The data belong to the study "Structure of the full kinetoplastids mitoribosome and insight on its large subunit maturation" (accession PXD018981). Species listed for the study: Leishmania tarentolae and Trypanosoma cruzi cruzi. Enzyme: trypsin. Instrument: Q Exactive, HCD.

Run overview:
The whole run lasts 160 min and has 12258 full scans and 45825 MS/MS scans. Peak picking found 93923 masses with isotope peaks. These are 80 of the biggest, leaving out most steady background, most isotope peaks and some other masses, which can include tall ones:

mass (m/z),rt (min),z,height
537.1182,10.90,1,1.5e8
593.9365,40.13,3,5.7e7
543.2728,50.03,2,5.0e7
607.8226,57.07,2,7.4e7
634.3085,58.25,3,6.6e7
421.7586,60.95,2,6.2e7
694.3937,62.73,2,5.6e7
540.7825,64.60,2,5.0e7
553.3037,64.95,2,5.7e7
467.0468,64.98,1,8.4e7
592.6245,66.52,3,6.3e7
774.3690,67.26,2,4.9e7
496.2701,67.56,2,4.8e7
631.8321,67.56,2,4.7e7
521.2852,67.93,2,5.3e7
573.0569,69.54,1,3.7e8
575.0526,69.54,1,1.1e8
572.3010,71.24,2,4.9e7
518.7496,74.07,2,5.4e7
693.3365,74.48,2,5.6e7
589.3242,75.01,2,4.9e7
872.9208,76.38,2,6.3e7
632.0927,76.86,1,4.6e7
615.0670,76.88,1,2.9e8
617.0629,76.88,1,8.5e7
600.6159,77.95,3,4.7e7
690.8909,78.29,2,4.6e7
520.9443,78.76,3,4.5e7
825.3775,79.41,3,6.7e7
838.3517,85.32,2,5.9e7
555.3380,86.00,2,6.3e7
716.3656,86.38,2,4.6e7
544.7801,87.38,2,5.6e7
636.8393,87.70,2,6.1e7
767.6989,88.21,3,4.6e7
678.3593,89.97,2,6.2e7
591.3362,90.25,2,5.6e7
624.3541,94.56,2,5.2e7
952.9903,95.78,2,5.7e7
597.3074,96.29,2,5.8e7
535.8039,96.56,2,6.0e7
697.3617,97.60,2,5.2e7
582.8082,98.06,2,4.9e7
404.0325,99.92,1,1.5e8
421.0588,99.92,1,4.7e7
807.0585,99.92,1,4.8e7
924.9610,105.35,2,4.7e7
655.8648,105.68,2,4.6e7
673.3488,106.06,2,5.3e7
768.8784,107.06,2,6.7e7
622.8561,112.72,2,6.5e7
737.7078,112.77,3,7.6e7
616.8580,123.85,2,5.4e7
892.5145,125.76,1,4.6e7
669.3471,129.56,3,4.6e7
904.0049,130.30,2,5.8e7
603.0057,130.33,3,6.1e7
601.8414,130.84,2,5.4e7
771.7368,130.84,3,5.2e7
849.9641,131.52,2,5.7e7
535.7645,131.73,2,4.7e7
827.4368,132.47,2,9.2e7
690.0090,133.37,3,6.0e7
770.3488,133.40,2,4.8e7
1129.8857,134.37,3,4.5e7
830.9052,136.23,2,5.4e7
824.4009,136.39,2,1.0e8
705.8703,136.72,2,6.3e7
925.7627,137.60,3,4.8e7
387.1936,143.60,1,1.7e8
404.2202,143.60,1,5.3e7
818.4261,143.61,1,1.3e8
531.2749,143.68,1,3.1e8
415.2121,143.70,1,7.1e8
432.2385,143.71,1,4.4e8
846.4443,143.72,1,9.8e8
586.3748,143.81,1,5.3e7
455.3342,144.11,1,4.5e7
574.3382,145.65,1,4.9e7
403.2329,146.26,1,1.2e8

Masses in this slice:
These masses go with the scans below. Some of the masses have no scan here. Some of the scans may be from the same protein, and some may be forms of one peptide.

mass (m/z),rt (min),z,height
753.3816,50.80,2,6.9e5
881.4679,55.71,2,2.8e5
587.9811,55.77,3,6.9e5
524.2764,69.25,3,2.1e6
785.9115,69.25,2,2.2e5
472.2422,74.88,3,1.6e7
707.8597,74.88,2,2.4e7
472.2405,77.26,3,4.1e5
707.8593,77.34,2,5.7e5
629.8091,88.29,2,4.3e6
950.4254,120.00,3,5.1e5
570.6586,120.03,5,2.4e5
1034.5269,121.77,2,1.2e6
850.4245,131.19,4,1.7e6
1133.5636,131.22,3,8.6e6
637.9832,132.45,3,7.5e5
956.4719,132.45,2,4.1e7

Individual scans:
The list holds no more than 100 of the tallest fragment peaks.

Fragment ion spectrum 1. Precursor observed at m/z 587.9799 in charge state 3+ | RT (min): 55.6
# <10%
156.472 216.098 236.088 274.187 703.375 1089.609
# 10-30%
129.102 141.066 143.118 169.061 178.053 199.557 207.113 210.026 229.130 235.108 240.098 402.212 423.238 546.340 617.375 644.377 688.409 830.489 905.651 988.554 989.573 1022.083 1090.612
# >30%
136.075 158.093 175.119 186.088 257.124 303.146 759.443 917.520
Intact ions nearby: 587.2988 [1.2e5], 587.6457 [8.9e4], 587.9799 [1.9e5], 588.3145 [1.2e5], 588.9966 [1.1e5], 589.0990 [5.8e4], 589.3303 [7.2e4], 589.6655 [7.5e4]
Candidate: NAAVTSGATASAAAASGKVR as its M+1 isotope
Match probability: 0.99
Marked peaks:
175.119	y1
274.187	y2
546.340	y5
617.375	y6
688.409	y7
759.443	y8
830.489	y9
917.520	y10
988.554	y11
1089.609	y12
703.375	y16 2+
186.088	b2
257.124	b3
169.061	b2-NH3
240.098	b3-NH3
158.093	a2
229.130	a3
216.098	internal SGA
1090.612	y12 M+1

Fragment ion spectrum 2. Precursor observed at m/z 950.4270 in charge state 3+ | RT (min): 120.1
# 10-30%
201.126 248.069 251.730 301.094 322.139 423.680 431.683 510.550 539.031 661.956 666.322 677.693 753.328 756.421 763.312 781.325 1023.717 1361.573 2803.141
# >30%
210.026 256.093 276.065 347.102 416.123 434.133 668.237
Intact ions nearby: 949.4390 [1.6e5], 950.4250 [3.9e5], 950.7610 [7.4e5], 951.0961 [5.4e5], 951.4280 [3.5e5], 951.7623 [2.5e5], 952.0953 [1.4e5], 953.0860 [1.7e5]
Candidate: DC[Carbamidomethyl]ASYALQHADELGFWHVSGNC[Carbamidomethyl]RR
Match probability: 0.60
Marked peaks:
276.065	b2
347.102	b3
434.133	b4
668.237	b6
781.325	b7
416.123	b4-H2O
763.312	b7-H2O
248.069	a2
753.328	a7
322.139	internal ASY

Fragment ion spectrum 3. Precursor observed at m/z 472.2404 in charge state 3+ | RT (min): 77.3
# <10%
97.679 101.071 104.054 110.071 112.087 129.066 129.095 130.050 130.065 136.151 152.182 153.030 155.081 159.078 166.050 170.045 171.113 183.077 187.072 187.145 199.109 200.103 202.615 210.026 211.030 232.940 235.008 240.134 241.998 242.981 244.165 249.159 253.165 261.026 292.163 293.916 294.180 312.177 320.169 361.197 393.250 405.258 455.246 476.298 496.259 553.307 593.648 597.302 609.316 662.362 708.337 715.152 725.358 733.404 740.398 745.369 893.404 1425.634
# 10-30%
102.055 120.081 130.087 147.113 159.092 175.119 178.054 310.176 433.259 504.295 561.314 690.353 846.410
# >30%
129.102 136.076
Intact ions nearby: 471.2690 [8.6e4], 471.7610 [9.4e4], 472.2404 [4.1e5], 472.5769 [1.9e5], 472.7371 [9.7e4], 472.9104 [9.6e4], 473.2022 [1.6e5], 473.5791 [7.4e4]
Candidate: RYLAGEQTWYK
Match probability: 0.99
Marked peaks:
147.113	y1
310.176	y2
496.259	y3
597.302	y4
725.358	y5
320.169	b2
433.259	b3
504.295	b4
561.314	b5
690.353	b6
129.102	y1-H2O
130.087	y1-NH3
292.163	y2-H2O
708.337	y5-NH3
893.404	y7-H2O
405.258	a3
476.298	a4
662.362	a6
101.071	imm Q
102.055	imm E
112.087	imm R-NH3
136.076	imm Y
159.092	imm W

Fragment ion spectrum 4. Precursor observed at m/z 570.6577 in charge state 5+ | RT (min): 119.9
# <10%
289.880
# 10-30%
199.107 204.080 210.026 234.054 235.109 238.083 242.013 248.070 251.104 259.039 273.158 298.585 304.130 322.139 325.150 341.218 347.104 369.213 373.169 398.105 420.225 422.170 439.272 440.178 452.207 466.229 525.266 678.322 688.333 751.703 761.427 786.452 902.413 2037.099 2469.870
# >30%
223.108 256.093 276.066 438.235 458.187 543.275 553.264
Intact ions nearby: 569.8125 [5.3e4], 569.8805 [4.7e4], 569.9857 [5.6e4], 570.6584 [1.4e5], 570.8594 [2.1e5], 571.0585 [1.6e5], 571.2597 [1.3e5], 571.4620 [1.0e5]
Candidate: DC[Carbamidomethyl]ASYALQHADELGFWHVSGNC[Carbamidomethyl]RR
Match probability: 0.60
Marked peaks:
688.333	y11 2+
902.413	y15 2+
751.703	y19 3+
276.066	b2
347.104	b3
248.070	a2

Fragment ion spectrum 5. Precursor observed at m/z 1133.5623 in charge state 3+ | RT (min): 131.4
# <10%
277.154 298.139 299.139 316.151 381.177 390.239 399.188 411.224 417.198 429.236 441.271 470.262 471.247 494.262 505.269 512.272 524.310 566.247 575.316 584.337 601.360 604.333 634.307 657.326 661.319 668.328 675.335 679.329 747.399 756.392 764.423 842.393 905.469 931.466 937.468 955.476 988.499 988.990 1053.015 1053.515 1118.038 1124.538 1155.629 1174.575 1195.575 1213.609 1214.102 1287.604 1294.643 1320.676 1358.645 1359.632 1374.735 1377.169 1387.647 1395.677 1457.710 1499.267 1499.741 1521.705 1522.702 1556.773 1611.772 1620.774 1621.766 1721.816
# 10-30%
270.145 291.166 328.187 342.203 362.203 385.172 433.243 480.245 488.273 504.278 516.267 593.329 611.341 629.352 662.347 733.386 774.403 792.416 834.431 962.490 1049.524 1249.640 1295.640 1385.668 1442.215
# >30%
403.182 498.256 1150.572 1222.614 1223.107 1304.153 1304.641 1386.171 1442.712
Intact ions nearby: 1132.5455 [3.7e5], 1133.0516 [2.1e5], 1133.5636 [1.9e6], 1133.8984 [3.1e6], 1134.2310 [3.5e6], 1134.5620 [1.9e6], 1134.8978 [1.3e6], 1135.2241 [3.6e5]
Candidate: STVDLLYYPLEENAERNAAVTSGATASAAAASGK
Match probability: 0.99
Marked peaks:
291.166	y3
362.203	y4
433.243	y5
504.278	y6
575.316	y7
662.347	y8
733.386	y9
834.431	y10
905.469	y11
962.490	y12
1049.524	y13
1150.572	y14
1249.640	y15
1320.676	y16
931.466	y21 2+
988.499	y22 2+
1053.015	y23 2+
1222.614	y26 2+
1385.668	y28 2+
1442.215	y29 2+
403.182	b4
516.267	b5
629.352	b6
792.416	b7
955.476	b8
1213.609	y26-H2O 2+
1214.102	y26-NH3 2+
270.145	b3-H2O
385.172	b4-H2O
498.256	b5-H2O
611.341	b6-H2O
774.403	b7-H2O
937.468	b8-H2O
488.273	a5
601.360	a6
764.423	a7
277.154	internal LY
298.139	internal TVD-H2O
316.151	internal TVD
328.187	internal VDL
342.203	internal DLL
390.239	internal LLY
429.236	internal TVDL
441.271	internal VDLL
505.269	internal DLLY
1053.515	y23 2+ M+1
1223.107	y26 2+ M+1
1386.171	y28 2+ M+1
1442.712	y29 2+ M+1

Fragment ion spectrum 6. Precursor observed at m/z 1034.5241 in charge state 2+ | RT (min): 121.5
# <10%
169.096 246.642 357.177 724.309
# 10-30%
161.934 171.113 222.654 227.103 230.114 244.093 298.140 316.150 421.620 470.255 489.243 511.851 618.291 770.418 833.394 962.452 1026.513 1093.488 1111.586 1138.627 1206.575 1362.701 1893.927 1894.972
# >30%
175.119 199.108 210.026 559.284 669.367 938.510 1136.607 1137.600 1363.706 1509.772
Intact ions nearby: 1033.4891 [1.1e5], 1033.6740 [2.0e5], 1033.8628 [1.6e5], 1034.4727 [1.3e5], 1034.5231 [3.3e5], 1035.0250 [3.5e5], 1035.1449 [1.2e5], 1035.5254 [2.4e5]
Candidate: RSTVDLLYYPLEENAER
Match probability: 0.90
Marked peaks:
175.119	y1
489.243	y4
618.291	y5
1509.772	y12
559.284	b5
1111.586	b9
1893.927	b16
298.140	internal TVD-H2O
316.150	internal TVD

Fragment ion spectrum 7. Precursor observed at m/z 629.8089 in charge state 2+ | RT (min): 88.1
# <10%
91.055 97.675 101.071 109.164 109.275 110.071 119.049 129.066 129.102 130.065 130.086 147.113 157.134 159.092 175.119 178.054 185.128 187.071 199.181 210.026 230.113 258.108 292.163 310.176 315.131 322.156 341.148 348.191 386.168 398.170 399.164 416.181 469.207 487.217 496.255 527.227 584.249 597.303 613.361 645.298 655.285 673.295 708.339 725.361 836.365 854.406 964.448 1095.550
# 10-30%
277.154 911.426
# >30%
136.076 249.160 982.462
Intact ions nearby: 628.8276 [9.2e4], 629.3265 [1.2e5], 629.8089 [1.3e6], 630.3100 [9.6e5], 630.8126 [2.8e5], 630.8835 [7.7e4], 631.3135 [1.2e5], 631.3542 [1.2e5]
Compared with scan 3, this peptide measures about 156.10 Da lighter. Recurring here: scan 3's y1, y2, y3, y4 and y5. Shifted by that mass: that scan's b3 to 277.154 (b2 here), b4 to 348.191 (b3 here).
Candidate: YLAGEQTWYK
Match probability: 0.99
Marked peaks:
147.113	y1
310.176	y2
496.255	y3
597.303	y4
725.361	y5
854.406	y6
911.426	y7
982.462	y8
1095.550	y9
277.154	b2
348.191	b3
129.102	y1-H2O
130.086	y1-NH3
292.163	y2-H2O
708.339	y5-NH3
964.448	y8-H2O
249.160	a2
129.066	internal AG
157.134	internal LA-CO
185.128	internal LA
187.071	internal GE
230.113	internal QT
258.108	internal EQ
315.131	internal GEQ
386.168	internal AGEQ
101.071	imm Q
136.076	imm Y
159.092	imm W

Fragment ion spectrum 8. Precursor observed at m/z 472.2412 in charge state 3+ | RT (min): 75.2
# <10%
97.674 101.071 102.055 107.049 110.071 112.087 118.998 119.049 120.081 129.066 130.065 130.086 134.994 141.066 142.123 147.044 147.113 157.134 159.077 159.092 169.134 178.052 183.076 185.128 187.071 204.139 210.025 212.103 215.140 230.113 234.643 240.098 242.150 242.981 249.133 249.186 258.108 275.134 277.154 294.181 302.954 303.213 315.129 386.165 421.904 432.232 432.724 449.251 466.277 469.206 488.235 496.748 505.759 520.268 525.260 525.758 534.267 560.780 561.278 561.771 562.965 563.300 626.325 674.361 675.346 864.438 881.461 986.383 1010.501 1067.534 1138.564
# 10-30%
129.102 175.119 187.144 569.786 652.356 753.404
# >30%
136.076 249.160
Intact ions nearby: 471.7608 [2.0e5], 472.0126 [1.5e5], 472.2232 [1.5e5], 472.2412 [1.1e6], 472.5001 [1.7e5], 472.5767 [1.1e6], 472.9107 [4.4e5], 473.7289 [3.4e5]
Against scan 7, the neutral mass is about 156.10 Da heavier. Recurring here: that scan's b2. Moved by the same mass: that scan's y1 to 303.213 (y2 here), y2 to 466.277 (y3 here), y3 to 652.356 (y4 here), y4 to 753.404 (y5 here), y5 to 881.461 (y6 here).
Candidate: YLAGEQTWYKR
Match probability: 0.99
Marked peaks:
175.119	y1
303.213	y2
466.277	y3
652.356	y4
753.404	y5
881.461	y6
1010.501	y7
505.759	y7 2+
1067.534	y8
534.267	y8 2+
1138.564	y9
569.786	y9 2+
626.325	y10 2+
277.154	b2
449.251	y3-NH3
864.438	y6-NH3
432.232	y6-H2O 2+
432.724	y6-NH3 2+
496.748	y7-H2O 2+
525.260	y8-H2O 2+
525.758	y8-NH3 2+
560.780	y9-H2O 2+
561.278	y9-NH3 2+
249.160	a2
129.066	internal AG
157.134	internal LA-CO
159.077	internal GE-CO
185.128	internal LA
187.071	internal GE
212.103	internal QT-H2O
230.113	internal QT
240.098	internal EQ-H2O
242.150	internal LAG
258.108	internal EQ
315.129	internal GEQ
386.165	internal AGEQ
101.071	imm Q
102.055	imm E
112.087	imm R-NH3
136.076	imm Y
159.092	imm W

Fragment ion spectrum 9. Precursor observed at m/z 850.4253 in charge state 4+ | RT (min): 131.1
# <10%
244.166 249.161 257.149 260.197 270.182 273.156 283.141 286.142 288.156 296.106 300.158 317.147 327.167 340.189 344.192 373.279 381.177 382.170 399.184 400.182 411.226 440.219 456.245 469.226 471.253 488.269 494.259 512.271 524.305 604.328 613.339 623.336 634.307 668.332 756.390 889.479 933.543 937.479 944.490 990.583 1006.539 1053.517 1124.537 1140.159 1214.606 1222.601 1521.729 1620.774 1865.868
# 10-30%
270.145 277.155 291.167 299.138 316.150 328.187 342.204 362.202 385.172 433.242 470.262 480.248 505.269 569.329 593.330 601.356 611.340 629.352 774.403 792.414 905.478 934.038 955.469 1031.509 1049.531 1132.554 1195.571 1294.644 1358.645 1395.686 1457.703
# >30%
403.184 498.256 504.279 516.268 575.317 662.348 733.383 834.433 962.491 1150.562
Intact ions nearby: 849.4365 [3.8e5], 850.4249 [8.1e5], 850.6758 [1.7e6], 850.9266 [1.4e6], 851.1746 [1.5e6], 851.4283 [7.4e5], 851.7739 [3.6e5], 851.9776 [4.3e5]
The same neutral mass as scan 5, in a different charge state and at about the same time. The peaks in common include scan 5's y8, y9, y10, y11, y12, y13, y14 and y26 2+.
Candidate: STVDLLYYPLEENAERNAAVTSGATASAAAASGK
Match probability: 0.99
Marked peaks:
291.167	y3
362.202	y4
433.242	y5
504.279	y6
575.317	y7
662.348	y8
733.383	y9
834.433	y10
905.478	y11
962.491	y12
1049.531	y13
1150.562	y14
1222.601	y26 2+
288.156	b3
403.184	b4
516.268	b5
629.352	b6
792.414	b7
273.156	y3-H2O
344.192	y4-H2O
944.490	y12-H2O
1031.509	y13-H2O
1132.554	y14-H2O
270.145	b3-H2O
385.172	b4-H2O
498.256	b5-H2O
611.340	b6-H2O
774.403	b7-H2O
488.269	a5
601.356	a6
249.161	internal LY-CO
277.155	internal LY
316.150	internal TVD
317.147	internal TSGA
328.187	internal VDL
340.189	internal PLE
342.204	internal DLL
440.219	internal LYY
505.269	internal DLLY
Probably mixed in: AVVEGIIPPKSDLSRVDEVGLLLK/3 at m/z 849.83, with y2 260.197, b3 270.182, y3 373.279, b5 456.245, b6 569.329

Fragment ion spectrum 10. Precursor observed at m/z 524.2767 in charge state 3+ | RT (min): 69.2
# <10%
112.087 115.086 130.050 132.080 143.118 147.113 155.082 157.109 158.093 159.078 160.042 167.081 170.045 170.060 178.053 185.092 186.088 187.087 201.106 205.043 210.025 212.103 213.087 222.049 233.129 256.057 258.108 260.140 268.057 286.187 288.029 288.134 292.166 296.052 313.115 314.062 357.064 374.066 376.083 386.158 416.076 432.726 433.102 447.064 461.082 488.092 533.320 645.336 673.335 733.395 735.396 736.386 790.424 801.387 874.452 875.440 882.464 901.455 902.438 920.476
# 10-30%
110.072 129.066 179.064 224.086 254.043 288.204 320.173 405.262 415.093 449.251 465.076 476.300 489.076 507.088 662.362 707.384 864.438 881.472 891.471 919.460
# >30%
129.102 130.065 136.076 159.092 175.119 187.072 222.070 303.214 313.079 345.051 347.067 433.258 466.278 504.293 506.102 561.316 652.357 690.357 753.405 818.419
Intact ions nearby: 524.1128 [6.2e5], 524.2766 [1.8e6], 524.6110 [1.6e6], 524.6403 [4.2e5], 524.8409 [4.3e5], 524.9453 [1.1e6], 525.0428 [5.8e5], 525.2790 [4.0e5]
Relative to scan 8, the neutral mass is about 156.11 Da heavier. The peaks in common include scan 8's y1, y2, y3, y4, y5 and y6. Moved by the same mass: that scan's b2 to 433.258 (b3 here).
Candidate: RYLAGEQTWYKR
Match probability: 0.99
Marked peaks:
175.119	y1
303.214	y2
466.278	y3
652.357	y4
753.405	y5
881.472	y6
320.173	b2
433.258	b3
504.293	b4
561.316	b5
690.357	b6
818.419	b7
919.460	b8
157.109	y1-H2O
158.093	y1-NH3
286.187	y2-NH3
449.251	y3-NH3
735.396	y5-H2O
736.386	y5-NH3
864.438	y6-NH3
432.726	y6-NH3 2+
673.335	b6-NH3
801.387	b7-NH3
901.455	b8-H2O
902.438	b8-NH3
405.262	a3
476.300	a4
533.320	a5
662.362	a6
790.424	a7
891.471	a8
129.066	internal AG
159.078	internal GE-CO
187.072	internal GE
258.108	internal EQ
260.140	internal TW-CO
288.134	internal TW
292.166	internal YK
112.087	imm R-NH3
136.076	imm Y
159.092	imm W

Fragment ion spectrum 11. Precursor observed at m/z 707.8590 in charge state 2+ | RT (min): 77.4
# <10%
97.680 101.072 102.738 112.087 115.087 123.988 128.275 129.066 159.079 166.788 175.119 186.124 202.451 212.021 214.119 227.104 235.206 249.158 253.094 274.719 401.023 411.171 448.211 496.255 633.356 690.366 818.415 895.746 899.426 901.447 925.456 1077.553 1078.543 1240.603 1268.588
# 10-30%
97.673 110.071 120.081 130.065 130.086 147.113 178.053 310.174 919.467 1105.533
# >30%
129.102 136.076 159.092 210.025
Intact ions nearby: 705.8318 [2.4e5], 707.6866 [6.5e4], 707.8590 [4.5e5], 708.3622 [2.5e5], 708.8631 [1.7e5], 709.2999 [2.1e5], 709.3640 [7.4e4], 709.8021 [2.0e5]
The same neutral mass as scan 3, in a different charge state and at about the same time. Recurring here: that scan's b6, y1, y2 and y3.
Candidate: RYLAGEQTWYK
Match probability: 0.99
Marked peaks:
147.113	y1
310.174	y2
496.255	y3
690.366	b6
818.415	b7
919.467	b8
1105.533	b9
1268.588	b10
129.102	y1-H2O
130.086	y1-NH3
1077.553	y9-H2O
1240.603	y10-H2O
901.447	b8-H2O
129.066	internal AG
101.072	imm Q
112.087	imm R-NH3
136.076	imm Y
159.092	imm W

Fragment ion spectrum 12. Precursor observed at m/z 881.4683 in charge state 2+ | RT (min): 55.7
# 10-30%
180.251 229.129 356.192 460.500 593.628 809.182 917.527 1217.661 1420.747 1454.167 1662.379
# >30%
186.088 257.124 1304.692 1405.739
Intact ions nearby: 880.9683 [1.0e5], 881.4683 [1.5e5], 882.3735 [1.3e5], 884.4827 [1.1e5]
Candidate: NAAVTSGATASAAAASGKVR as its M+1 isotope
Match probability: 0.90
Marked peaks:
1217.661	y14
1304.692	y15
1405.739	y16
186.088	b2
257.124	b3
356.192	b4
229.129	a3

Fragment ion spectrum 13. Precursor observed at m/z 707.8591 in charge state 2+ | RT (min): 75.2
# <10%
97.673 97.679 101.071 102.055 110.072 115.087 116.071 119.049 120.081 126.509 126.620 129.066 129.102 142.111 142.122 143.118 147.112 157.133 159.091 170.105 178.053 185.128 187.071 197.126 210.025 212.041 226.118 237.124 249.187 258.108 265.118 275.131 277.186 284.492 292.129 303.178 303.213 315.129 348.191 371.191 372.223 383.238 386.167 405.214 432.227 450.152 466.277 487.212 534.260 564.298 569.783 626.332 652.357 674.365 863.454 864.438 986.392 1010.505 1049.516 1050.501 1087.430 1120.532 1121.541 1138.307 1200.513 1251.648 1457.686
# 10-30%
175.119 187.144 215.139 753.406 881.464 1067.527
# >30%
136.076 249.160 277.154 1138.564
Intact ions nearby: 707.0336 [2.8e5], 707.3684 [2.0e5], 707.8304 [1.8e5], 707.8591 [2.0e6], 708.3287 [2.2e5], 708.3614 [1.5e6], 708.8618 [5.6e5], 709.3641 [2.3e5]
The same neutral mass as scan 8, in a different charge state and at about the same time. Recurring here: scan 8's y4, y5, y6, y7, y8, y9, y9 2+ and y10 2+.
Candidate: YLAGEQTWYKR
Match probability: 0.99
Marked peaks:
175.119	y1
303.213	y2
466.277	y3
652.357	y4
753.406	y5
881.464	y6
1010.505	y7
1067.527	y8
1138.564	y9
569.783	y9 2+
1251.648	y10
626.332	y10 2+
277.154	b2
348.191	b3
405.214	b4
534.260	b5
863.454	y6-H2O
864.438	y6-NH3
432.227	y6-H2O 2+
1049.516	y8-H2O
1050.501	y8-NH3
1121.541	y9-NH3
249.160	a2
129.066	internal AG
157.133	internal LA-CO
185.128	internal LA
187.071	internal GE
258.108	internal EQ
315.129	internal GEQ
371.191	internal LAGE
386.167	internal AGEQ
101.071	imm Q
102.055	imm E
136.076	imm Y
159.091	imm W

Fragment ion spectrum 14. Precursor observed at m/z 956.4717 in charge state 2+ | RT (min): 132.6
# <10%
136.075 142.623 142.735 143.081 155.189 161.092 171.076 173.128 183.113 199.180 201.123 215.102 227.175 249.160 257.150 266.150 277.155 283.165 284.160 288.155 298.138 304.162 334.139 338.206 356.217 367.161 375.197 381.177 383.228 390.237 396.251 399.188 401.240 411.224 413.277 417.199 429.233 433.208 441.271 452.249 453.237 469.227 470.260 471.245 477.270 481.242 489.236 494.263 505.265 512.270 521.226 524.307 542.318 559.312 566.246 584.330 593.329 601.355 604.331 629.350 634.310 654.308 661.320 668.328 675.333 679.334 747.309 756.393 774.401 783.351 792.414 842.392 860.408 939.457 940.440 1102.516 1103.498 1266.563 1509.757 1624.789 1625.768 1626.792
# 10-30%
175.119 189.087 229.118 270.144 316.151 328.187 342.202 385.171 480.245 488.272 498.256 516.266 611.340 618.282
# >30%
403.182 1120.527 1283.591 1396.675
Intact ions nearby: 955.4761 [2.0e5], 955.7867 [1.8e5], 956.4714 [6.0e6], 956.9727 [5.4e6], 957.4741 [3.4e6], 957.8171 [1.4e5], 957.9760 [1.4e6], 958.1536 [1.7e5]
Compared with scan 6, this peptide measures about 156.10 Da lighter. The peaks in common include that scan's y1, y4, y5 and y12. Shifted by that mass: scan 6's b5 to 403.182 (b4 here).
Candidate: STVDLLYYPLEENAER
Match probability: 0.99
Marked peaks:
175.119	y1
304.162	y2
375.197	y3
489.236	y4
618.282	y5
860.408	y7
1120.527	y9
1283.591	y10
1396.675	y11
1509.757	y12
1624.789	y13
189.087	b2
288.155	b3
403.182	b4
516.266	b5
629.350	b6
792.414	b7
842.392	y7-H2O
939.457	y8-H2O
940.440	y8-NH3
1102.516	y9-H2O
1103.498	y9-NH3
1266.563	y10-NH3
171.076	b2-H2O
270.144	b3-H2O
385.171	b4-H2O
498.256	b5-H2O
611.340	b6-H2O
774.401	b7-H2O
161.092	a2
488.272	a5
601.355	a6
173.128	internal TV-CO
183.113	internal TV-H2O
199.180	internal LL-CO
201.123	internal TV
215.102	internal VD
227.175	internal LL
229.118	internal DL
249.160	internal LY-CO
277.155	internal LY
298.138	internal TVD-H2O
316.151	internal TVD
328.187	internal VDL
342.202	internal DLL
390.237	internal LLY
429.233	internal TVDL
441.271	internal VDLL
469.227	internal PLEE
505.265	internal DLLY
654.308	internal PLEENA
136.075	imm Y

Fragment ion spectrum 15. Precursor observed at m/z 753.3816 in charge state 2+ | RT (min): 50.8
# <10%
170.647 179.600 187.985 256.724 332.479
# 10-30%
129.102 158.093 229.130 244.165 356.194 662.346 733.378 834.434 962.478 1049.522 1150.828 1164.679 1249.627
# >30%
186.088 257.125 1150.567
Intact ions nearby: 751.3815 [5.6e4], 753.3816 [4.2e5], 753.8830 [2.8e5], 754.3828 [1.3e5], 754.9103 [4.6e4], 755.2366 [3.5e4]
Against scan 5, this peptide measures about 1892.92 Da lighter. The peaks in common include that scan's y8, y9, y10, y12, y13, y14 and y15.
Candidate: NAAVTSGATASAAAASGK
Match probability: 0.90
Marked peaks:
662.346	y8
733.378	y9
834.434	y10
962.478	y12
1049.522	y13
1150.567	y14
1249.627	y15
186.088	b2
257.125	b3
356.194	b4
129.102	y1-H2O
158.093	a2
229.130	a3

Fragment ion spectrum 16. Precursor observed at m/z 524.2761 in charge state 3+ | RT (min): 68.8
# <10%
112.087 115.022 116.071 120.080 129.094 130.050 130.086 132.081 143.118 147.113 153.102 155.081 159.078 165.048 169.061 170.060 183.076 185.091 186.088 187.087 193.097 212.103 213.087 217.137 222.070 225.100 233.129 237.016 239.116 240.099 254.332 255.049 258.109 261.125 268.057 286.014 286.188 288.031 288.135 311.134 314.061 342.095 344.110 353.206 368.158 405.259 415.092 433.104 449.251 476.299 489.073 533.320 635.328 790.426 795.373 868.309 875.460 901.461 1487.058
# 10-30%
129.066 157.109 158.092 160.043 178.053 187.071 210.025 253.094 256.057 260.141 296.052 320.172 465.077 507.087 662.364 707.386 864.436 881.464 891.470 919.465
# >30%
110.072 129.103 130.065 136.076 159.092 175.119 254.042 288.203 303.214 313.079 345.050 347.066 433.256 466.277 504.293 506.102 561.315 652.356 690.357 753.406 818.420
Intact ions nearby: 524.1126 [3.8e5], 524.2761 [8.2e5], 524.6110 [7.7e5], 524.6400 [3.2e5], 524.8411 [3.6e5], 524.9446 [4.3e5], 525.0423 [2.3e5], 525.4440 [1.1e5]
The same precursor as scan 10 and at about the same time. Shared peaks include scan 10's b7, b8, y1, y2, y3, y4, y5 and y6.
Candidate: RYLAGEQTWYKR
Match probability: 0.99
Marked peaks:
175.119	y1
303.214	y2
466.277	y3
652.356	y4
753.406	y5
881.464	y6
320.172	b2
433.256	b3
504.293	b4
561.315	b5
690.357	b6
818.420	b7
919.465	b8
157.109	y1-H2O
158.092	y1-NH3
286.188	y2-NH3
449.251	y3-NH3
635.328	y4-NH3
864.436	y6-NH3
901.461	b8-H2O
405.259	a3
476.299	a4
533.320	a5
662.364	a6
790.426	a7
891.470	a8
129.066	internal AG
159.078	internal GE-CO
169.061	internal GE-H2O
187.071	internal GE
240.099	internal EQ-H2O
258.109	internal EQ
260.141	internal TW-CO
288.135	internal TW
112.087	imm R-NH3
136.076	imm Y
159.092	imm W

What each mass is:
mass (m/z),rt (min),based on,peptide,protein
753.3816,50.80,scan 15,NAAVTSGATASAAAASGK,Uncharacterized protein (A0A640KIL4)
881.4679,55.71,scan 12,NAAVTSGATASAAAASGKVR as its M+1 isotope,Uncharacterized protein (A0A640KIL4)
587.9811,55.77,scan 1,NAAVTSGATASAAAASGKVR as its M+1 isotope,Uncharacterized protein (A0A640KIL4)
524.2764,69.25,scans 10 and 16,RYLAGEQTWYKR,Uncharacterized protein (A0A640KIL4)
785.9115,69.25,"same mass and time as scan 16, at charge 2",RYLAGEQTWYKR,Uncharacterized protein (A0A640KIL4)
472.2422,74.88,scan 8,YLAGEQTWYKR,Uncharacterized protein (A0A640KIL4)
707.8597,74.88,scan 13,YLAGEQTWYKR,Uncharacterized protein (A0A640KIL4)
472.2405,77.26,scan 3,RYLAGEQTWYK,Uncharacterized protein (A0A640KIL4)
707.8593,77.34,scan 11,RYLAGEQTWYK,Uncharacterized protein (A0A640KIL4)
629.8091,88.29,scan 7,YLAGEQTWYK,Uncharacterized protein (A0A640KIL4)
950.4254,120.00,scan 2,DC[Carbamidomethyl]ASYALQHADELGFWHVSGNC[Carbamidomethyl]RR (uncertain),"Uncharacterized protein (A0A640KIL4), if the peptide is right"
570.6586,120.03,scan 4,DC[Carbamidomethyl]ASYALQHADELGFWHVSGNC[Carbamidomethyl]RR (uncertain),"Uncharacterized protein (A0A640KIL4), if the peptide is right"
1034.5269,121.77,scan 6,RSTVDLLYYPLEENAER,Uncharacterized protein (A0A640KIL4)
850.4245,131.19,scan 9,STVDLLYYPLEENAERNAAVTSGATASAAAASGK,Uncharacterized protein (A0A640KIL4)
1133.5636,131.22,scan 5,STVDLLYYPLEENAERNAAVTSGATASAAAASGK,Uncharacterized protein (A0A640KIL4)
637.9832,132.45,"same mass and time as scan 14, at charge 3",STVDLLYYPLEENAER,Uncharacterized protein (A0A640KIL4)
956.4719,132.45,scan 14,STVDLLYYPLEENAER,Uncharacterized protein (A0A640KIL4)

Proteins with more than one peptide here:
- Scans 1, 3, 5, 6, 7, 8, 9, 10, 11, 12, 13, 14, 15 and 16: 9 peptides of Uncharacterized protein (LtaPh_1513400, A0A640KIL4). These scans cover residues 188-235 of its 295 residues. Scans 2 and 4 may belong here too.